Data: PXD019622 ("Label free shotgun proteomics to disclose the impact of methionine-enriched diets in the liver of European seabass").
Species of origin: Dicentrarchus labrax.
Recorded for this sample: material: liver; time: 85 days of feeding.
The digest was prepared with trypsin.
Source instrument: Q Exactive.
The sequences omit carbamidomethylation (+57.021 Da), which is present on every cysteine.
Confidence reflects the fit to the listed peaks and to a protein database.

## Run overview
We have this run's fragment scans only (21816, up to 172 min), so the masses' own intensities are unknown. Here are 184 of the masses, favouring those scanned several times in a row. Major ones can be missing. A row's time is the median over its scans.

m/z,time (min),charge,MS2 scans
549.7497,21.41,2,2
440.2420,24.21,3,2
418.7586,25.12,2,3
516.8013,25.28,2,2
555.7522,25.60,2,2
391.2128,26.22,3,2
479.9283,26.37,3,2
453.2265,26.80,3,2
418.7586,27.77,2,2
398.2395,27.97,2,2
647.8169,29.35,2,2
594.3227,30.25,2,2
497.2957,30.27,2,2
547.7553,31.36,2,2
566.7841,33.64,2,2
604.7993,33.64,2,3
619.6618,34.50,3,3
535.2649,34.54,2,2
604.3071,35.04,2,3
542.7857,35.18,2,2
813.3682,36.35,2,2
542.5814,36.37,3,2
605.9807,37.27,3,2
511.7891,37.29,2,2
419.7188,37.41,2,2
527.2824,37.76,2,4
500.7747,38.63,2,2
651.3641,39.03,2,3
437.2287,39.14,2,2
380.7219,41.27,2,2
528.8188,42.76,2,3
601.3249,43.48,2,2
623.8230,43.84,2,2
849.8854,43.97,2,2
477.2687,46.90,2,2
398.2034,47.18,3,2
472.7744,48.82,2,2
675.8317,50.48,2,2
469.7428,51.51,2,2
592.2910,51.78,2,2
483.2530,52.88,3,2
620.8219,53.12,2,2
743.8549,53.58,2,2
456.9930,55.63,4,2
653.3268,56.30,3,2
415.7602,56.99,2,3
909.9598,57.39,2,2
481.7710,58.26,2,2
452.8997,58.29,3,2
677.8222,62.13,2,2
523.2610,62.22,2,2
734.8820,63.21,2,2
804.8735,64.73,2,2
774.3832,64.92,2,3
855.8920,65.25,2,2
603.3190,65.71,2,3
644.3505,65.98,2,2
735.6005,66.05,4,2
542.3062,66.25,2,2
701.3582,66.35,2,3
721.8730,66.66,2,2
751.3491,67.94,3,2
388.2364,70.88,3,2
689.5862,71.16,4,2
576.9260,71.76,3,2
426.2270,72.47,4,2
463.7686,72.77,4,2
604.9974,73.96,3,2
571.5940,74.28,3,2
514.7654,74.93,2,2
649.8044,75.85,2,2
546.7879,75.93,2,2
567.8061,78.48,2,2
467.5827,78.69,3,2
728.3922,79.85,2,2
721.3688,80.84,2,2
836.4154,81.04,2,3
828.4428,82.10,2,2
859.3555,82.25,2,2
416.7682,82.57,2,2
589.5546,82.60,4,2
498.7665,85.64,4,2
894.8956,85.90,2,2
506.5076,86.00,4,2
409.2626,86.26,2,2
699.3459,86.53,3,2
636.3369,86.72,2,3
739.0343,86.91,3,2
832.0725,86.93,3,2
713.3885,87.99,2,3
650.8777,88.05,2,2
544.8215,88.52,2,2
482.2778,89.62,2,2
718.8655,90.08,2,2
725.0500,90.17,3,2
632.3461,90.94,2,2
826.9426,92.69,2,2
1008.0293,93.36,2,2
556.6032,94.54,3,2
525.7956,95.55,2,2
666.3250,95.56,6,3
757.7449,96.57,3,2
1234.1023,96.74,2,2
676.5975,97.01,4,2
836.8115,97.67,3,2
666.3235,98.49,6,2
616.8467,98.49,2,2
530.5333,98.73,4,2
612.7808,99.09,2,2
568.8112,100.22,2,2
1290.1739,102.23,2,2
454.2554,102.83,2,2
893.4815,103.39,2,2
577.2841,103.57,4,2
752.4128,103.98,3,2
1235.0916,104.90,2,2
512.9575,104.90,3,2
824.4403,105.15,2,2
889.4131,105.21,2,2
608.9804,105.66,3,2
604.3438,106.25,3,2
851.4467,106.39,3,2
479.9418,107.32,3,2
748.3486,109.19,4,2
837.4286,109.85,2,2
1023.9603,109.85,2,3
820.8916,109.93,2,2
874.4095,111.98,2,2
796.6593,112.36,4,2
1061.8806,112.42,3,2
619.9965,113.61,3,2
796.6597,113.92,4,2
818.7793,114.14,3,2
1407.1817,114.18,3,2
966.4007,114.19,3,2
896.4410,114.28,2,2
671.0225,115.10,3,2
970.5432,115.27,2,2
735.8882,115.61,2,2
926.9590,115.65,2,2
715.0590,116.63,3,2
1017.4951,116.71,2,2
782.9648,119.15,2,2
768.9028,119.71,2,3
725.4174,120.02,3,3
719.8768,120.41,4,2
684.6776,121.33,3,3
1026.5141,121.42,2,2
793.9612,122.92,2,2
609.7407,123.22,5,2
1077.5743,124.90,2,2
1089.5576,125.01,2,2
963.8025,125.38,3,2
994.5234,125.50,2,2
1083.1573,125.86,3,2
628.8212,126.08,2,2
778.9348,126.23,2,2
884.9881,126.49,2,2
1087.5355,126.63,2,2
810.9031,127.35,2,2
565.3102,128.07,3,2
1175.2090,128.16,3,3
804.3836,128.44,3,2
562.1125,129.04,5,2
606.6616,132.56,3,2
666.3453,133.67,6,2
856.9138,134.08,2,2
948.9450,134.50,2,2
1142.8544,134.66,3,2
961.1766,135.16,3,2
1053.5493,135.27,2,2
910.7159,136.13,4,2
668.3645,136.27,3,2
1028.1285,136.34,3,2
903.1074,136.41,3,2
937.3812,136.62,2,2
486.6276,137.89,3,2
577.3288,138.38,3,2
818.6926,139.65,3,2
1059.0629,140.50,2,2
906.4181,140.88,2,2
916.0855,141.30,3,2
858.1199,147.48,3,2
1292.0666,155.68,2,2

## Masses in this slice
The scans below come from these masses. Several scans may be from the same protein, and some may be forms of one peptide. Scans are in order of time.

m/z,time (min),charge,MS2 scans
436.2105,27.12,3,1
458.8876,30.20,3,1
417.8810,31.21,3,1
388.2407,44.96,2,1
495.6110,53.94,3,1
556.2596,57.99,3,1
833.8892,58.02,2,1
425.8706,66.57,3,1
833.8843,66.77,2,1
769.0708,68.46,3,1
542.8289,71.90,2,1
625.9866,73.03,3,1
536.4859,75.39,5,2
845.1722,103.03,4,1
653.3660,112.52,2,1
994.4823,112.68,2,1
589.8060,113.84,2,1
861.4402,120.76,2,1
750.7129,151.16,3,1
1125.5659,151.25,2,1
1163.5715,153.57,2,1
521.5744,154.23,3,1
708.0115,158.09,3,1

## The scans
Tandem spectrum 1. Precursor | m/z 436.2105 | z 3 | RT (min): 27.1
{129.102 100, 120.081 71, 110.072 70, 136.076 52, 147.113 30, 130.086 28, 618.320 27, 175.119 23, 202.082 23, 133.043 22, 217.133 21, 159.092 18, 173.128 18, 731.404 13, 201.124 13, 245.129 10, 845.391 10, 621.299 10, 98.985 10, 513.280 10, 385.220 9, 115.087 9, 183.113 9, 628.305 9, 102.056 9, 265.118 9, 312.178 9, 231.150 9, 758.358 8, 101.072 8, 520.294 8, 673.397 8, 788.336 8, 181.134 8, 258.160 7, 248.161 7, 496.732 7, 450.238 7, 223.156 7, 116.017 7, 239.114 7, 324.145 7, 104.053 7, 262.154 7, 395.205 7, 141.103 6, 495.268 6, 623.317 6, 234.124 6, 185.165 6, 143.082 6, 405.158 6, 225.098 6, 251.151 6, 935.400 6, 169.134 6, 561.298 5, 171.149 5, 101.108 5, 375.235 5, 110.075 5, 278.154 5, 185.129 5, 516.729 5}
Matched peaks:
ion	m/z
y1+ +K	147.113
y5+	621.299
y6+ +H	758.358
y7+ +S	845.391
y8++ +F	496.732
b2+ +LS	201.124
y1-H2O+	129.102
y1-NH3+	130.086
b2-H2O+	183.113
a2+	173.128
Imm-K	101.108
Imm-H	110.072
Imm-F	120.081
Imm-W	159.092
ID: LSNFSHSSNWK (99%)
Source protein: Eukaryotic elongation factor 2 kinase (eef2k, A0A8C4IMJ7)

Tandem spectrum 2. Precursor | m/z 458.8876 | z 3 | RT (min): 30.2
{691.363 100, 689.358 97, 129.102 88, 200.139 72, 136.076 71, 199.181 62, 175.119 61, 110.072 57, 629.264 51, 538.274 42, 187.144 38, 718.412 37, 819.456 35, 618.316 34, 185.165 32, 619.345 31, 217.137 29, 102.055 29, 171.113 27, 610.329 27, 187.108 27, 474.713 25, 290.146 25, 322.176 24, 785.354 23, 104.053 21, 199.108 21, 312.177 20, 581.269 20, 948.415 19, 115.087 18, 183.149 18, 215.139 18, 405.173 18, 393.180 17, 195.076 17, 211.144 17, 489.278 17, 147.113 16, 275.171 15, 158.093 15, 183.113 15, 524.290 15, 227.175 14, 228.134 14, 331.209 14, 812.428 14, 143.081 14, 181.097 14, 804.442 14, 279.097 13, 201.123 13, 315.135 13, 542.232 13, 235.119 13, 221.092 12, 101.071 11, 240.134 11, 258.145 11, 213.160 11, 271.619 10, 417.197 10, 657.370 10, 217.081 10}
Matched peaks:
ion	m/z
y1+ +R	175.119
y2+ +D	290.146
y3+ +D	405.173
y4+ +H	542.232
y4++	271.619
y5+ +S	629.264
y5++	315.135
y7+ +GV	785.354
y7++	393.180
y8+ +Y	948.415
y8++	474.713
y1-NH3+	158.093
b2-NH3+	195.076
Imm-H	110.072
Imm-Y	136.076
ID: NPTLYGVSHDDR with an M+1 precursor (99%)
Source protein: U5 small nuclear ribonucleoprotein 200 kDa helicase (snrnp200, A0A8C4EB94)

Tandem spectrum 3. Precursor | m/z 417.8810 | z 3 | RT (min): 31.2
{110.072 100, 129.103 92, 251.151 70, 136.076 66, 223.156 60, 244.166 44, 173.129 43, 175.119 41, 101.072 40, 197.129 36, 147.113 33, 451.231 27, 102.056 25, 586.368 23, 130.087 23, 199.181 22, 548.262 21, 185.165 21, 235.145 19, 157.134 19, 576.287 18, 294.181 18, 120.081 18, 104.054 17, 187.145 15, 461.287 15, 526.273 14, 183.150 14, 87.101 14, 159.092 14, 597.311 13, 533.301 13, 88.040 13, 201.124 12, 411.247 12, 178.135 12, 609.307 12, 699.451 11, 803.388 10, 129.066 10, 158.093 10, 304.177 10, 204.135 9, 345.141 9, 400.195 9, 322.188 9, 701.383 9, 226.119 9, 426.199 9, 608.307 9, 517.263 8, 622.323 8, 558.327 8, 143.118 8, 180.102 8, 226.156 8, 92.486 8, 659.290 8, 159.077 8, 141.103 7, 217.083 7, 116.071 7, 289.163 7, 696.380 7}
Matched peaks:
ion	m/z
y1+ +R	175.119
y2+ +N	289.163
y4+ +MQ	548.262
b2+ +HI	251.151
b4+ +PL	461.287
y1-NH3+	158.093
y3-NH3+	400.195
y5-NH3+	659.290
a2+	223.156
Imm-D	88.040
Imm-Q	101.072
Imm-M	104.054
Imm-H	110.072
ID: HIPLDQMQNR (98%)
Source protein: Aminoacyl tRNA synthetase complex interacting multifunctional protein 1a (aimp1a, A0A8C4EKV3)

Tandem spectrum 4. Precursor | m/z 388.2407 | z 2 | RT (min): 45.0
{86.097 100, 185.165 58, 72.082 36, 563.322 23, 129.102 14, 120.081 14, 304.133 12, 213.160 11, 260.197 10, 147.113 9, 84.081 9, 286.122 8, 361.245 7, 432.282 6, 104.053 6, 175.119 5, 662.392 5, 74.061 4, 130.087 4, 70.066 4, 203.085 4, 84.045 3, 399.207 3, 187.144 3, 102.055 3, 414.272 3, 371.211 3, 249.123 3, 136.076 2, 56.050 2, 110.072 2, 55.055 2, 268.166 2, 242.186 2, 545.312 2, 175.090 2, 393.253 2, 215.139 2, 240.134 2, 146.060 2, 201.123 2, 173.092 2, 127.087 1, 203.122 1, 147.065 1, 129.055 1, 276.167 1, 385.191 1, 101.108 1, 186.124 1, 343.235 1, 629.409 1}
Matched peaks:
ion	m/z
y1+ +K	147.113
y2+ +L	260.197
y3+ +T	361.245
y4+ +A	432.282
y5+ +M	563.322
y6+ +V	662.392
b2+ +LV	213.160
y1-H2O+	129.102
y1-NH3+	130.087
y2-H2O+	242.186
y3-H2O+	343.235
y4-H2O+	414.272
y5-H2O+	545.312
a2+	185.165
int AT	173.092
int MA-CO	175.090
int TL-CO	187.144
int MA	203.085
int TL	215.139
int MAT-H2O	286.122
int MAT	304.133
Imm-V	72.082
Imm-T	74.061
Imm-K-NH3	84.081
Imm-L/I	86.097
Imm-K	101.108
Imm-M	104.053
ID: LVMATLK (99%)
Source protein: Annexin (anxa11a, A0A8C4GN54)

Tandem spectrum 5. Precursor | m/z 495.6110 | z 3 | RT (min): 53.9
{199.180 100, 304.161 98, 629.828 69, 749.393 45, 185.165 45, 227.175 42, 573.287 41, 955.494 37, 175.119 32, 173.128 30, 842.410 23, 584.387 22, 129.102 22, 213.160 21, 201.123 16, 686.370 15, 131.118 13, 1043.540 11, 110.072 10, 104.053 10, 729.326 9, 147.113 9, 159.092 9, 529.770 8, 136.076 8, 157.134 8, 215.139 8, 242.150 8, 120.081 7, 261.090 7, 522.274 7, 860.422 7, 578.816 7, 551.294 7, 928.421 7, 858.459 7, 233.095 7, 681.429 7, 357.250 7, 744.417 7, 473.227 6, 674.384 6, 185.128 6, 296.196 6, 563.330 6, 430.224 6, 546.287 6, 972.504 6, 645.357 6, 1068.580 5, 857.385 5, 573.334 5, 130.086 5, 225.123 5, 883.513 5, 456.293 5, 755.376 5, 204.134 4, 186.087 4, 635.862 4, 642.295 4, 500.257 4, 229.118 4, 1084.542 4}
Matched peaks:
ion	m/z
y1+ +R	175.119
y2+ +E	304.161
y8++	473.227
y9++ +L	529.770
y10++ +S	573.287
y11++ +I	629.828
y12++ +L	686.370
b2+ +LL	227.175
y6-NH3+	729.326
y7-NH3+	857.385
y8-NH3+	928.421
a2+	199.180
int LA-CO	157.134
int IS-CO	173.128
int LA	185.128
int QG	186.087
int IS	201.123
ID: LLISLAQGNRDER (99%)
Source protein: Annexin (anxa11a, A0A8C4GN54)
Apparently also in the isolation window: LVILANNCPALRK (3+), giving y1+ 147.113, b2+ 213.160, y5+ 584.387, y6+ 744.417, y7+ 858.459, y8+ 972.504, y9+ 1043.540

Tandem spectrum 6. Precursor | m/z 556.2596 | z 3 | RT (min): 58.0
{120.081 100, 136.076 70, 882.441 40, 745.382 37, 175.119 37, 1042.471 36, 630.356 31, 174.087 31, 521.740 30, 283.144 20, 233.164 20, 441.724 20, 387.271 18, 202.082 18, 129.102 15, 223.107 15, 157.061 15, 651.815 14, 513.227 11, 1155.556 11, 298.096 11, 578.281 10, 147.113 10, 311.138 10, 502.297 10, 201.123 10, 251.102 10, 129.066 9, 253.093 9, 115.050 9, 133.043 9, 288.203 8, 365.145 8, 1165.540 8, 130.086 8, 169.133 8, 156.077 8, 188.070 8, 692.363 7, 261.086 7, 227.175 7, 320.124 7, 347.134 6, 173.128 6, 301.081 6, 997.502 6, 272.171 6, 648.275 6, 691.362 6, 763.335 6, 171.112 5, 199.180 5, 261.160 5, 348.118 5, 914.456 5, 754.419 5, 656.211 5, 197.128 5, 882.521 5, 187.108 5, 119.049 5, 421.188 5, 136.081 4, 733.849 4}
Matched peaks:
ion	m/z
y1+ +R	175.119
y2+ +I	288.203
y3+ +V	387.271
y4+ +D	502.297
y5+ +Q	630.356
y6+ +D	745.382
y7+ +H	882.441
y7++	441.724
y8+ +C	1042.471
y8++	521.740
y9+ +I	1155.556
y9++	578.281
y10++ +F	651.815
b2+ +NS	202.082
b3+ +Y	365.145
y8-NH3++	513.227
b3-H2O+	347.134
b3-NH3+	348.118
a2+	174.087
int SY-CO	223.107
int FI-CO	233.164
int SY	251.102
int HD	253.093
int FI	261.160
int YF-CO	283.144
int CH	298.096
int YF	311.138
int FIC	421.188
Imm-F	120.081
Imm-C(cam)	133.043
Imm-Y	136.076
ID: NSYFICHDQDVIR (99%)
Source protein: Phosphoglucomutase 2 (pgm2, A0A8C4IV70)

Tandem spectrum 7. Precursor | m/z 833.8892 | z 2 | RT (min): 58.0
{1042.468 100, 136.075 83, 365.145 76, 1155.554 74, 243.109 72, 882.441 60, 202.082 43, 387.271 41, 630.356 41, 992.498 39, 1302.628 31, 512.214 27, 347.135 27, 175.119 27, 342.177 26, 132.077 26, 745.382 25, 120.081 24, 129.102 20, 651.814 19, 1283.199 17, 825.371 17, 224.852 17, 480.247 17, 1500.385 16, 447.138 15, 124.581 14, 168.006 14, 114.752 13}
Same neutral mass as scan 6, in a different charge state and at about the same time. Shared peaks include scan 6's y1+, y3+, y5+, y6+, y7+, y8+, y9+ and y10++.
Matched peaks:
ion	m/z
y1+ +R	175.119
y3+ +VI	387.271
y5+ +QD	630.356
y6+ +D	745.382
y7+ +H	882.441
y8+ +C	1042.468
y9+ +I	1155.554
y10+ +F	1302.628
y10++	651.814
b2+ +NS	202.082
b3+ +Y	365.145
b4+ +F	512.214
b3-H2O+	347.135
prec-NH3++	825.371
Imm-F	120.081
Imm-Y	136.075
ID: NSYFICHDQDVIR (99%)
Source protein: Phosphoglucomutase 2 (pgm2, A0A8C4IV70)

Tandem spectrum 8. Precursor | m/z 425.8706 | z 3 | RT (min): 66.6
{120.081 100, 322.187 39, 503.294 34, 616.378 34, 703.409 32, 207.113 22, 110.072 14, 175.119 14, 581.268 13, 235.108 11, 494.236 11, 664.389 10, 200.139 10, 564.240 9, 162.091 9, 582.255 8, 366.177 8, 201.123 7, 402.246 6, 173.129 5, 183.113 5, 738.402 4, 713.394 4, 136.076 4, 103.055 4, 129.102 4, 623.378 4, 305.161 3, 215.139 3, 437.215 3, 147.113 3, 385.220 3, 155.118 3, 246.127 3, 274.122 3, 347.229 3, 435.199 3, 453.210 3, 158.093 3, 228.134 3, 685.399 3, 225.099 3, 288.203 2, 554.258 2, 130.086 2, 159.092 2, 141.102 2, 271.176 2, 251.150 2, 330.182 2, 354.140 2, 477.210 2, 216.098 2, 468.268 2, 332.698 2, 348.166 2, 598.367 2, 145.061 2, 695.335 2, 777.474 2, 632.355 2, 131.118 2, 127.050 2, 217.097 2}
Matched peaks:
ion	m/z
y1+ +R	175.119
y2+ +F	322.187
y3+ +D	437.215
y4+ +G	494.236
y5+ +S	581.268
b3+ +DLH	366.177
b4+ +S	453.210
b5+ +E	582.255
b6+ +L	695.335
y1-NH3+	158.093
y2-NH3+	305.161
y4-NH3+	477.210
b4-H2O+	435.199
b5-H2O+	564.240
a2+	201.123
a5+	554.258
int SG-H2O	127.050
int SG	145.061
int HS	225.099
int LH	251.150
int HSE	354.140
Imm-H	110.072
Imm-F	120.081
ID: DLHSELSGDFR (99%)
Source protein: Annexin (anxa11a, A0A8C4GN54)

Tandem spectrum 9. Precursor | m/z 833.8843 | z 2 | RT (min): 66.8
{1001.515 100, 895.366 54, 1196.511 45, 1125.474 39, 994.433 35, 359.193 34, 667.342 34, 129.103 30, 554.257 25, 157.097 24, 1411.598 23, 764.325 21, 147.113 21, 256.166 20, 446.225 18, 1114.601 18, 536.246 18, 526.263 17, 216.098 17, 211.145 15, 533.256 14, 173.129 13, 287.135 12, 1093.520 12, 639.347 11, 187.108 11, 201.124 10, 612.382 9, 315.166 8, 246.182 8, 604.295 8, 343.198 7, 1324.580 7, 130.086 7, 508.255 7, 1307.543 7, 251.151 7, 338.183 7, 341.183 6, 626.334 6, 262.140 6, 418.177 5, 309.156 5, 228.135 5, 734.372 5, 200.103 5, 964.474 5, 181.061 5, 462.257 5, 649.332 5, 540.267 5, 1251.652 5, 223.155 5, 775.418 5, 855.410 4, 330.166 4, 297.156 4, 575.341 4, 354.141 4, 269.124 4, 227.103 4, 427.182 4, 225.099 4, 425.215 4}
Matched peaks:
ion	m/z
y1+ +K	147.113
y2+ +D	262.140
y3+ +P	359.193
y4+ +S	446.225
y5+ +S	533.256
y6+ +A	604.295
y7+ +C	764.325
y8+ +M	895.366
y9+ +V	994.433
y10+ +M	1125.474
y11+ +A	1196.511
y12+ +Q	1324.580
y13+ +S	1411.598
b2+ +GV	157.097
b3+ +V	256.166
b4+ +S	343.198
y1-NH3+	130.086
y3-H2O+	341.183
y12-NH3+	1307.543
a2+	129.103
int VS	187.108
int QA	200.103
int SQ	216.098
int SQA-H2O	269.124
int SQA	287.135
int VSQ-H2O	297.156
int VSQ	315.166
int SQAM	418.177
ID: GVVSQAMVMCASSPDK (99%)
Source protein: Aminoacyl tRNA synthetase complex interacting multifunctional protein 1a (aimp1a, A0A8C4EKV3)
Apparently also in the isolation window: SLESHLPEAELSEVK (2+), giving b2+ 201.124, y2+ 246.182, b3+ 330.166, y4+ 462.257, b5+ 554.257, y5+ 575.341, b6+ 667.342, y7+ 775.418, b9+ 964.474, y9+ 1001.515, b10+ 1093.520, y10+ 1114.601, y11+ 1251.652

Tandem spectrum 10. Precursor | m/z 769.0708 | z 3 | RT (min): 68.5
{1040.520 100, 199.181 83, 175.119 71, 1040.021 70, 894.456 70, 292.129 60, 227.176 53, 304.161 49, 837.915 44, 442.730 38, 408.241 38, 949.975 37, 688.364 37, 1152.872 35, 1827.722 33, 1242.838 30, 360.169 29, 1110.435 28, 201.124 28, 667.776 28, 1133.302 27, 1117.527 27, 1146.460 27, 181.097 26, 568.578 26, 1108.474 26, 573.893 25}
Matched peaks:
ion	m/z
y1+ +R	175.119
y2+ +E	304.161
y6++	408.241
y13++	837.915
y14++ +L	894.456
y16++ +YQ	1040.021
b2+ +IL	227.176
b11++	688.364
y15-NH3++	949.975
a2+	199.181
int YQ	292.129
y16++ iso1	1040.520
ID: ILYQLQETEKEDIIREER (90%)
Source protein: U5 small nuclear ribonucleoprotein 200 kDa helicase (snrnp200, A0A8C4EB94)

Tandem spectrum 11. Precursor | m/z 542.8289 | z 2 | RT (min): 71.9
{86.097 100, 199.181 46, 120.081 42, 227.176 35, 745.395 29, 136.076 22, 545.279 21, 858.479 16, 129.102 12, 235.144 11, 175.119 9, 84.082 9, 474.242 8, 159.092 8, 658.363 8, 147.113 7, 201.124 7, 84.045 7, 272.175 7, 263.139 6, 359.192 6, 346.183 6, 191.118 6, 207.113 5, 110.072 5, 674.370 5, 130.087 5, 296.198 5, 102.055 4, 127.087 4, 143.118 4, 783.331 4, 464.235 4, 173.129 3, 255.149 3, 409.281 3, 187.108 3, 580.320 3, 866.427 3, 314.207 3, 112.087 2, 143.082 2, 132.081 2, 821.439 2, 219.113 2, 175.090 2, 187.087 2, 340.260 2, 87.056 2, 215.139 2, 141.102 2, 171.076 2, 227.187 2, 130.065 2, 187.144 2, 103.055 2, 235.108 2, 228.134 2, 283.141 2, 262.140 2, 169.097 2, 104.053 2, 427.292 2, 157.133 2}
Matched peaks:
ion	m/z
y1+ +R	175.119
y3+ +GN	346.183
y4+ +Q	474.242
y5+ +A	545.279
y6+ +L	658.363
y7+ +S	745.395
y8+ +I	858.479
b2+ +LL	227.176
b3+ +I	340.260
b4+ +S	427.292
b4-H2O+	409.281
a2+	199.181
int IS-CO	173.129
int IS	201.124
int LIS-H2O	296.198
int LIS	314.207
Imm-Q-NH3	84.045
Imm-L/I	86.097
Imm-N	87.056
Imm-R-NH3	112.087
ID: LLISLAQGNR (99%)
Source protein: Annexin (anxa11a, A0A8C4GN54)

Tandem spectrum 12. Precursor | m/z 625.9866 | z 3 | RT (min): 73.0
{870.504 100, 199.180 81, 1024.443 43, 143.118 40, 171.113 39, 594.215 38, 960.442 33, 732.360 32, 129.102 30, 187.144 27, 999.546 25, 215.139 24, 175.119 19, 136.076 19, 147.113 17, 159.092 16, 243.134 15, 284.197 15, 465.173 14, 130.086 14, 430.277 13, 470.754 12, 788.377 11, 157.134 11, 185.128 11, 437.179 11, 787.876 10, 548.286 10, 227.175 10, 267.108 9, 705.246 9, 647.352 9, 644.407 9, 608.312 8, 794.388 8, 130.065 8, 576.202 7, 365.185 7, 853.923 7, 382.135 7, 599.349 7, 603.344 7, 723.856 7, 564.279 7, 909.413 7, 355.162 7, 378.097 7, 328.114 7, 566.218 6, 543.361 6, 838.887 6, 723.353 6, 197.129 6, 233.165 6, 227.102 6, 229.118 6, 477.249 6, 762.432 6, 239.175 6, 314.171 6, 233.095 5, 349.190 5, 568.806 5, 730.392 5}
Matched peaks:
ion	m/z
y1+ +R	175.119
y4+ +AAI	430.277
y5+ +L	543.361
y6+ +T	644.407
y8+ +PE	870.504
y9+ +E	999.546
y10++ +H	568.806
y13++ +PDD	732.360
b2+ +VA	171.113
b3+ +L	284.197
y13-H2O++	723.353
y14-H2O++	787.876
a2+	143.118
int ALE	314.171
int PDD	328.114
int DHE	382.135
int PDDH	465.173
int PDDHE	594.215
y13-H2O++ iso1	723.856
y14-H2O++ iso1	788.377
ID: VALEPDDHEPETLAAIR (99%)
Source protein: CCA tRNA nucleotidyltransferase 1, mitochondrial (trnt1, A0A8P4K1F3)

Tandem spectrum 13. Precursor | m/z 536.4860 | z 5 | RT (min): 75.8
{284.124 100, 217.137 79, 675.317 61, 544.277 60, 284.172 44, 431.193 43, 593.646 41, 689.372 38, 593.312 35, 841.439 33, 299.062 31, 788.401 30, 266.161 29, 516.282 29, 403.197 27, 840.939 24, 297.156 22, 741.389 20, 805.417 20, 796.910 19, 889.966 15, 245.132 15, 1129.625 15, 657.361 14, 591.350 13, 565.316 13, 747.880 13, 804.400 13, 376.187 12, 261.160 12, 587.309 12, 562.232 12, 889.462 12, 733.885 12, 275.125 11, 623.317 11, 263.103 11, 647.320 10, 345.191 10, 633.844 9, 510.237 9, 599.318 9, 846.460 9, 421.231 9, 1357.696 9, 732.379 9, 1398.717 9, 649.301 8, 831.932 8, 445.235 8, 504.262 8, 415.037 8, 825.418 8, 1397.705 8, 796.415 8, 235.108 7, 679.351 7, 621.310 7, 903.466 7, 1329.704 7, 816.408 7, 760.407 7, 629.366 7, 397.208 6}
Matched peaks:
ion	m/z
y2+ +HK	284.172
y3+ +H	421.231
y9+	1129.625
y9++	565.316
y10++ +H	633.844
y12++ +SQ	741.389
y13++ +Q	805.417
y14++ +A	840.939
y15++ +P	889.462
y15+++	593.312
b2+ +MI	245.132
b6+	675.317
b7+ +L	788.401
y2-H2O+	266.161
y12-H2O++	732.379
y13-H2O++	796.415
y13-NH3++	796.910
y14-H2O++	831.932
b5-H2O+	510.237
a2+	217.137
a6+	647.320
a7+	760.407
int PAD	284.124
int PAQ	297.156
int DFL	376.187
int IPAD	397.208
int PADF	431.193
int PADFL	544.277
int PAQSQH	649.301
int PADFLI	657.361
y15+++ iso1	593.646
y14++ iso1	841.439
y15++ iso1	889.966
ID: MIPADFLIPAQSQHPIRDNLHHK (99%)
Source protein: Glucose-6-phosphate isomerase (gpia, A0A8C4GXS2)

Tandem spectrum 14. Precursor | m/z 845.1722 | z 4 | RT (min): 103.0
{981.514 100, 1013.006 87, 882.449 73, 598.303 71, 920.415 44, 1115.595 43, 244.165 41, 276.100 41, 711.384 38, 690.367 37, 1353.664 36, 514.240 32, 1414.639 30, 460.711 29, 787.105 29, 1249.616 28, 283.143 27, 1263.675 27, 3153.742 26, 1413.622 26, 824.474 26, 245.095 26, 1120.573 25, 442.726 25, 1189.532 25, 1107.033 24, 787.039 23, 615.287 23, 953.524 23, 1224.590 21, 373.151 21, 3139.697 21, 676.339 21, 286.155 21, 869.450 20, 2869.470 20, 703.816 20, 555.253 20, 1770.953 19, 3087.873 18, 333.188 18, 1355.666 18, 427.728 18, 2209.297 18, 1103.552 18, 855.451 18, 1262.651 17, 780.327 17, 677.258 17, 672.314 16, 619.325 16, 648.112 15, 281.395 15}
Matched peaks:
ion	m/z
y3+ +GTR	333.188
y5+ +HQ	598.303
y6+ +I	711.384
y7+ +L	824.474
y9+ +YQ	1115.595
y10+ +F	1262.651
y18++	1013.006
b4+	514.240
b5+ +T	615.287
b6+ +G	672.314
b8+ +PI	882.449
b9+ +V	981.514
b12+ +WGE	1353.664
a9+	953.524
int WGE	373.151
int PGTNGQ	555.253
ID: VNYHTGPIVWGEPGTNGQHAFYQLIHQGTR (90%)
Source protein: Glucose-6-phosphate isomerase (gpia, A0A8C4GXS2)

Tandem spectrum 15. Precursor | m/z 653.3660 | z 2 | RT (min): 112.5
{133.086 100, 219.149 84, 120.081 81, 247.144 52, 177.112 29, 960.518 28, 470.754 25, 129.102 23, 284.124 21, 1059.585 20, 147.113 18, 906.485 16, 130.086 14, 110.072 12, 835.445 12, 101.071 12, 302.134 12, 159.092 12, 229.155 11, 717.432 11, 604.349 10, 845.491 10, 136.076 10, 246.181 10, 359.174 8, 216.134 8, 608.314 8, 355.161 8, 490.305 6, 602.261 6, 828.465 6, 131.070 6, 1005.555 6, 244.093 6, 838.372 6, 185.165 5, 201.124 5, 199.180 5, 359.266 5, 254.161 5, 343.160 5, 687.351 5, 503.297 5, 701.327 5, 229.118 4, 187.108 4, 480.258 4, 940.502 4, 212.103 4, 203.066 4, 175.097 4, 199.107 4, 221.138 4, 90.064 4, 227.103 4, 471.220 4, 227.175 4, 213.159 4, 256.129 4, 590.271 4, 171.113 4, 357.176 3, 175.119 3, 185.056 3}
Matched peaks:
ion	m/z
y1+ +K	147.113
y2+ +V	246.181
y3+ +L	359.266
y4+ +M	490.305
y5+ +N	604.349
y6+ +L	717.432
y7+ +Q	845.491
y8+ +D	960.518
y9+ +V	1059.585
b2+ +VF	247.144
y1-H2O+	129.102
y1-NH3+	130.086
y2-NH3+	229.155
y7-NH3+	828.465
a2+	219.149
int LV-CO	185.165
int LV	213.159
int DQ	244.093
int VDQ	343.160
int DQL	357.176
int LNM	359.174
int DQLN	471.220
Imm-Q	101.071
Imm-F	120.081
ID: VFVDQLNMLVK (99%)
Source protein: Mannose-6-phosphate isomerase (mpi, A0A8C4DFI7)

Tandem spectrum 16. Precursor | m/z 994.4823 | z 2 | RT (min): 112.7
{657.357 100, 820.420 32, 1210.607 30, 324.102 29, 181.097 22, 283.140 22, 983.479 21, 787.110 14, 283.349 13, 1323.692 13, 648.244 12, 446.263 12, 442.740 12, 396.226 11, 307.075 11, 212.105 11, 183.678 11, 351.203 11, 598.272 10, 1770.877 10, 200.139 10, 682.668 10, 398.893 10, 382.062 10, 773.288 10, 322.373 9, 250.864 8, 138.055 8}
Matched peaks:
ion	m/z
y4+	446.263
y6+ +PN	657.357
y7+ +Y	820.420
y8+ +Y	983.479
y10+ +NI	1210.607
y11+ +I	1323.692
b2+ +YC	324.102
b5-NH3+	648.244
int PN	212.105
int PNA	283.140
int PNAL	396.226
ID: YCLNNINIYYPNALDK (90%)
Source protein: MHC class II antigen beta chain (Dila-DAB, Q06KA9)

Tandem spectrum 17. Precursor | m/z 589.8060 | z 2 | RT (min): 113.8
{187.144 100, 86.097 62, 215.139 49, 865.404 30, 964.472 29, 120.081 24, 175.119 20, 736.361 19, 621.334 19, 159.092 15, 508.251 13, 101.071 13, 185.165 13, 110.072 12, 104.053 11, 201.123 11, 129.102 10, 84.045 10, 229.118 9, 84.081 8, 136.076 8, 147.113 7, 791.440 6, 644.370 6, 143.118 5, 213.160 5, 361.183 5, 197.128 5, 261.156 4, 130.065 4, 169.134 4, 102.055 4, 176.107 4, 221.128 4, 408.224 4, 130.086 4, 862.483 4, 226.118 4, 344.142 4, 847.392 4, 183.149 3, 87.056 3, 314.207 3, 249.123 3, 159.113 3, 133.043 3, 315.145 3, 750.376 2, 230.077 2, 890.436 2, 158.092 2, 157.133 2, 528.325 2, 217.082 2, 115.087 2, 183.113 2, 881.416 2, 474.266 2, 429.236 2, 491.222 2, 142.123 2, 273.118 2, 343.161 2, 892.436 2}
Matched peaks:
ion	m/z
y1+ +R	175.119
y3+ +AD	361.183
y4+ +F	508.251
y5+ +L	621.334
y6+ +D	736.361
y7+ +E	865.404
y8+ +V	964.472
b2+ +TL	215.139
b3+ +V	314.207
y1-NH3+	158.092
y2-NH3+	273.118
y4-NH3+	491.222
y7-H2O+	847.392
b2-H2O+	197.128
a2+	187.144
int LV-CO	185.165
int VE-CO	201.123
int LV	213.160
int VE	229.118
int VED	344.142
Imm-E-H2O	84.045
Imm-L/I	86.097
Imm-E	102.055
Imm-F	120.081
ID: TLVEDLFADR (99%)
Source protein: U5 small nuclear ribonucleoprotein 200 kDa helicase (snrnp200, A0A8C4EB94)

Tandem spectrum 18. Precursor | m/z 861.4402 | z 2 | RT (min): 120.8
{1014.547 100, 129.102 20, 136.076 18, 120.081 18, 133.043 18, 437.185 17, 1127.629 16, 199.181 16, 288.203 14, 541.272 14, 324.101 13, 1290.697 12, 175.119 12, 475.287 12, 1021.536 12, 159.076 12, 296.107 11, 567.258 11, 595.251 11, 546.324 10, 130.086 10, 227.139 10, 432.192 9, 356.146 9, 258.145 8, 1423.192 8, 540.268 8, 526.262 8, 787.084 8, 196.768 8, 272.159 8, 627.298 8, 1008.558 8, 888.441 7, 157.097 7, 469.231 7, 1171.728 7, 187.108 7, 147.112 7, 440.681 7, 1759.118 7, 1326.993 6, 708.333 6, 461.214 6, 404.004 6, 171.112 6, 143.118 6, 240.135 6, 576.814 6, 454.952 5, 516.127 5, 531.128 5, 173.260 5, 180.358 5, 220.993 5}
Matched peaks:
ion	m/z
y1+ +K	147.112
y4+ +SLQ	475.287
y5+ +A	546.324
y9+	1014.547
y10+ +L	1127.629
y11+ +Y	1290.697
b2+ +TG	159.076
b3+ +L	272.159
b4+ +C	432.192
b5+ +Y	595.251
b6+ +L	708.333
y1-H2O+	129.102
y1-NH3+	130.086
y2-NH3+	258.145
a5+	567.258
int PEE	356.146
int LCY	437.185
int LPEE	469.231
int PEELA	540.268
int PEELAS	627.298
Imm-C(cam)	133.043
Imm-Y	136.076
ID: TGLCYLPEELASLQK (99%)
Source protein: Protein flightless-1 homolog (flii, A0A8C4DQI9)

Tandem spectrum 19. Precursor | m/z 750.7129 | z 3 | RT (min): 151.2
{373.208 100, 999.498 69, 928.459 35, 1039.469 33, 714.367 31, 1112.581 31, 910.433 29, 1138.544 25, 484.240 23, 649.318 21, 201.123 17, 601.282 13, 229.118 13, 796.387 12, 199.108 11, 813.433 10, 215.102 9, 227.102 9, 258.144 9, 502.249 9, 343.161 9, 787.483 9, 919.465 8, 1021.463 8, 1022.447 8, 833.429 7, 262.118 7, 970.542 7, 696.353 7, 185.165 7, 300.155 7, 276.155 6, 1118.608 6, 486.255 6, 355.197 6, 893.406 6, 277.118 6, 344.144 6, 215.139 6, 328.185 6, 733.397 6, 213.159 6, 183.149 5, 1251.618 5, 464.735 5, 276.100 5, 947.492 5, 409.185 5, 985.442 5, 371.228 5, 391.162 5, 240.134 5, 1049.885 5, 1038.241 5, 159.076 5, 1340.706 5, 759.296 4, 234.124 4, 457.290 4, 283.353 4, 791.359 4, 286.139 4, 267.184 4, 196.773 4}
Matched peaks:
ion	m/z
y2+ +EK	276.155
y3+ +P	373.208
y4+ +E	502.249
y5+ +F	649.318
y6+ +F	796.387
y7+ +N	910.433
y8+ +E	1039.469
y9+ +V	1138.544
y10+ +I	1251.618
b2+ +KE	258.144
b3+ +L	371.228
b4+ +D	486.255
b5+ +D	601.282
b6+ +L	714.367
b7+ +V	813.433
b8+ +D	928.459
b8++	464.735
b9+ +A	999.498
b10+ +I	1112.581
y3-H2O+	355.197
y4-H2O+	484.240
y7-NH3+	893.406
y8-H2O+	1021.463
y8-NH3+	1022.447
b2-H2O+	240.134
b6-H2O+	696.353
int LV-CO	185.165
int EP-CO	199.108
int LD-CO	201.123
int LV	213.159
int VD	215.102
int EP	227.102
int LD	229.118
int NF-CO	234.124
int NF	262.118
int FE	277.118
int VDA	286.139
int DAI	300.155
int DLV	328.185
int VEN	343.161
int LDD	344.144
int ENF	391.162
int NFF	409.185
ID: KELDDLVDAIVENFFEPEK (99%)
Source protein: Phosphoglucomutase 2 (pgm2, A0A8C4IV70)

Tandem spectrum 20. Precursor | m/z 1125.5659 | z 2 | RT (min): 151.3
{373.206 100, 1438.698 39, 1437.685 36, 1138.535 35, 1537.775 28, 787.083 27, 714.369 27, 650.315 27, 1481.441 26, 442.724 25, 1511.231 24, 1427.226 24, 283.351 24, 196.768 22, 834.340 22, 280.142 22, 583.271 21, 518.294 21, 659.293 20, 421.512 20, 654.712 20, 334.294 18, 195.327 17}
Same neutral mass as scan 19, at another charge and at about the same time. Shared peaks include that scan's b6+, y3+ and y9+.
Matched peaks:
ion	m/z
y3+ +PEK	373.206
y9+	1138.535
y12+ +DAI	1437.685
b6+	714.369
b5-H2O+	583.271
y12+ iso1	1438.698
ID: KELDDLVDAIVENFFEPEK (60%) or another sequence or form (40%)
Source protein: Phosphoglucomutase 2 (pgm2, A0A8C4IV70), if the peptide is right

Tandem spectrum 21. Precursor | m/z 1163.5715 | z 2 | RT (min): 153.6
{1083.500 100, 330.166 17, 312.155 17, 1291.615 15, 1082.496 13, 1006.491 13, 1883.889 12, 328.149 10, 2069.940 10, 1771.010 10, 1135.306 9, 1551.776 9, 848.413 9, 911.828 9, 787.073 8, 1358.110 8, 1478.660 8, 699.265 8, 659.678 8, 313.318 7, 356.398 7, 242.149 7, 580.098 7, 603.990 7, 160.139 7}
Matched peaks:
ion	m/z
y6+	848.413
y8+ +GT	1006.491
y11+ +GLD	1291.615
y13+ +FL	1551.776
y16+ +NSM	1883.889
b3+ +DLT	330.166
b3-H2O+	312.155
ID: DLTINSMFLGLDGTLYDYFK (90%)
Source protein: CCA tRNA nucleotidyltransferase 1, mitochondrial (trnt1, A0A8P4K1F3)

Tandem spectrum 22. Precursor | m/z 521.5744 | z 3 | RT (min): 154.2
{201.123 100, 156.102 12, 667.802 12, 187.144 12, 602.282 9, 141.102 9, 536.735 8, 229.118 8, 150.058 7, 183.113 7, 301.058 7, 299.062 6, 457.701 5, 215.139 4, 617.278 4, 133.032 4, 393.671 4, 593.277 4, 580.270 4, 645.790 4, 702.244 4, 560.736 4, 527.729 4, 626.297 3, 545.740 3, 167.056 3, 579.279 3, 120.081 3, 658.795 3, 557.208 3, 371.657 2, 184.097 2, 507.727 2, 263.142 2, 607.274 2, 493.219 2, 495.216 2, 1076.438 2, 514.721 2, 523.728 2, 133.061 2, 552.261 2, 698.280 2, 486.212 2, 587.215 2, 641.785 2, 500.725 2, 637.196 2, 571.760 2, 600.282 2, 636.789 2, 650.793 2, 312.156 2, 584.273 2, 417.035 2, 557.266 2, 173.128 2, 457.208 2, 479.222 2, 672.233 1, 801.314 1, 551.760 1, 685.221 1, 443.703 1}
Matched peaks:
ion	m/z
y8++	495.216
y9++ +M	560.736
y10++ +L	617.278
y11++ +T	667.802
b2+ +EV	229.118
y8-H2O++	486.212
y11-H2O++	658.795
b3-H2O+	312.156
a2+	201.123
int TL-CO	187.144
int TL	215.139
ID: EVTLMMMCYGVTK (90%)
Source protein: Alpha/beta-tubulin-N-acetyltransferase 9 (nat9, A0A8C4IPW2)

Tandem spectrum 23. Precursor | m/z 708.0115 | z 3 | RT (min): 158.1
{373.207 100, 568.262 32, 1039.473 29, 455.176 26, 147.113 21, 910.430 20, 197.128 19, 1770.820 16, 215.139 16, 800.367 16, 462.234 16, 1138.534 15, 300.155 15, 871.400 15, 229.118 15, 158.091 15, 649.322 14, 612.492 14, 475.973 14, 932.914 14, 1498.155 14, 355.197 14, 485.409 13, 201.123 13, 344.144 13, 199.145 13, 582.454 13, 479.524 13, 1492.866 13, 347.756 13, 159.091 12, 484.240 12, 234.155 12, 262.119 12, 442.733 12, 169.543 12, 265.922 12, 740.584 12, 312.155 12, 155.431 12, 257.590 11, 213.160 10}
Compared with scan 19, this peptide measures about 128.10 Da lighter. Shared peaks include scan 19's y3+, y5+, y7+, y8+ and y9+. Shifted by that mass: that scan's b8+ to 800.367 (b7+ here), b9+ to 871.400 (b8+ here).
Matched peaks:
ion	m/z
y1+ +K	147.113
y3+ +PE	373.207
y5+ +FE	649.322
y7+ +NF	910.430
y8+ +E	1039.473
y9+ +V	1138.534
b7+	800.367
b8+ +A	871.400
y3-H2O+	355.197
y4-H2O+	484.240
b4-H2O+	455.176
b5-H2O+	568.262
a2+	215.139
int LD-CO	201.123
int LV	213.160
int LD	229.118
int NF	262.119
int DAI	300.155
int LDD	344.144
ID: ELDDLVDAIVENFFEPEK (90%)
Source protein: Phosphoglucomutase 2 (pgm2, A0A8C4IV70)

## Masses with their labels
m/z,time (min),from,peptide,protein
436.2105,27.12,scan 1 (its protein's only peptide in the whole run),LSNFSHSSNWK,eef2k (rests on one peptide)
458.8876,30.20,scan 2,NPTLYGVSHDDR with an M+1 precursor,snrnp200
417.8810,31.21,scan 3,HIPLDQMQNR,aimp1a
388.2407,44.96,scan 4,LVMATLK,anxa11a
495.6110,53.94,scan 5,LLISLAQGNRDER,anxa11a
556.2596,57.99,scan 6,NSYFICHDQDVIR,pgm2
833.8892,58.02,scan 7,NSYFICHDQDVIR,pgm2
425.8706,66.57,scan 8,DLHSELSGDFR,anxa11a
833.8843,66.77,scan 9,GVVSQAMVMCASSPDK,aimp1a
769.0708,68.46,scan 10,ILYQLQETEKEDIIREER,snrnp200
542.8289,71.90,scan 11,LLISLAQGNR,anxa11a
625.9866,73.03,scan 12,VALEPDDHEPETLAAIR,trnt1
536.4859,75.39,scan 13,MIPADFLIPAQSQHPIRDNLHHK,gpia
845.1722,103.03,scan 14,VNYHTGPIVWGEPGTNGQHAFYQLIHQGTR,gpia
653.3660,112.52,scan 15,VFVDQLNMLVK,mpi
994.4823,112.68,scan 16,YCLNNINIYYPNALDK,Dila-DAB
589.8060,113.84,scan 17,TLVEDLFADR,snrnp200
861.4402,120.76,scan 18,TGLCYLPEELASLQK,flii
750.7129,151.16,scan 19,KELDDLVDAIVENFFEPEK,pgm2
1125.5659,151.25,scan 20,KELDDLVDAIVENFFEPEK (uncertain),"pgm2, if the peptide is right"
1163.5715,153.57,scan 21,DLTINSMFLGLDGTLYDYFK,trnt1
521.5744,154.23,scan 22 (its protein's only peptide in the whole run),EVTLMMMCYGVTK,nat9 (rests on one peptide)
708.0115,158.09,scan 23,ELDDLVDAIVENFFEPEK,pgm2

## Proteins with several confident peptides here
- Scans 2, 10 and 17: 3 peptides of U5 small nuclear ribonucleoprotein 200 kDa helicase (snrnp200, A0A8C4EB94). These scans cover residues 359-376, 793-802 and 930-941 of its 2137 residues.
- Scans 3 and 9: 2 peptides of Aminoacyl tRNA synthetase complex interacting multifunctional protein 1a (aimp1a, A0A8C4EKV3). These scans cover residues 198-207 and 222-237 of its 314 residues.
- Scans 4, 5, 8 and 11: 4 peptides of Annexin (anxa11a, A0A8C4GN54). These scans cover residues 318-328, 330-336 and 402-414 of its 570 residues.
- Scans 6, 7, 19 and 23: 3 peptides of Phosphoglucomutase 2 (pgm2, A0A8C4IV70). These scans cover residues 481-493 and 589-607 of its 615 residues. Scan 20 may belong here too.
- Scans 12 and 21: 2 peptides of CCA tRNA nucleotidyltransferase 1, mitochondrial (trnt1, A0A8P4K1F3). These scans cover residues 155-174 and 211-227 of its 436 residues.
- Scans 13 and 14: 2 peptides of Glucose-6-phosphate isomerase (gpia, A0A8C4GXS2). These scans cover residues 370-422 of its 553 residues.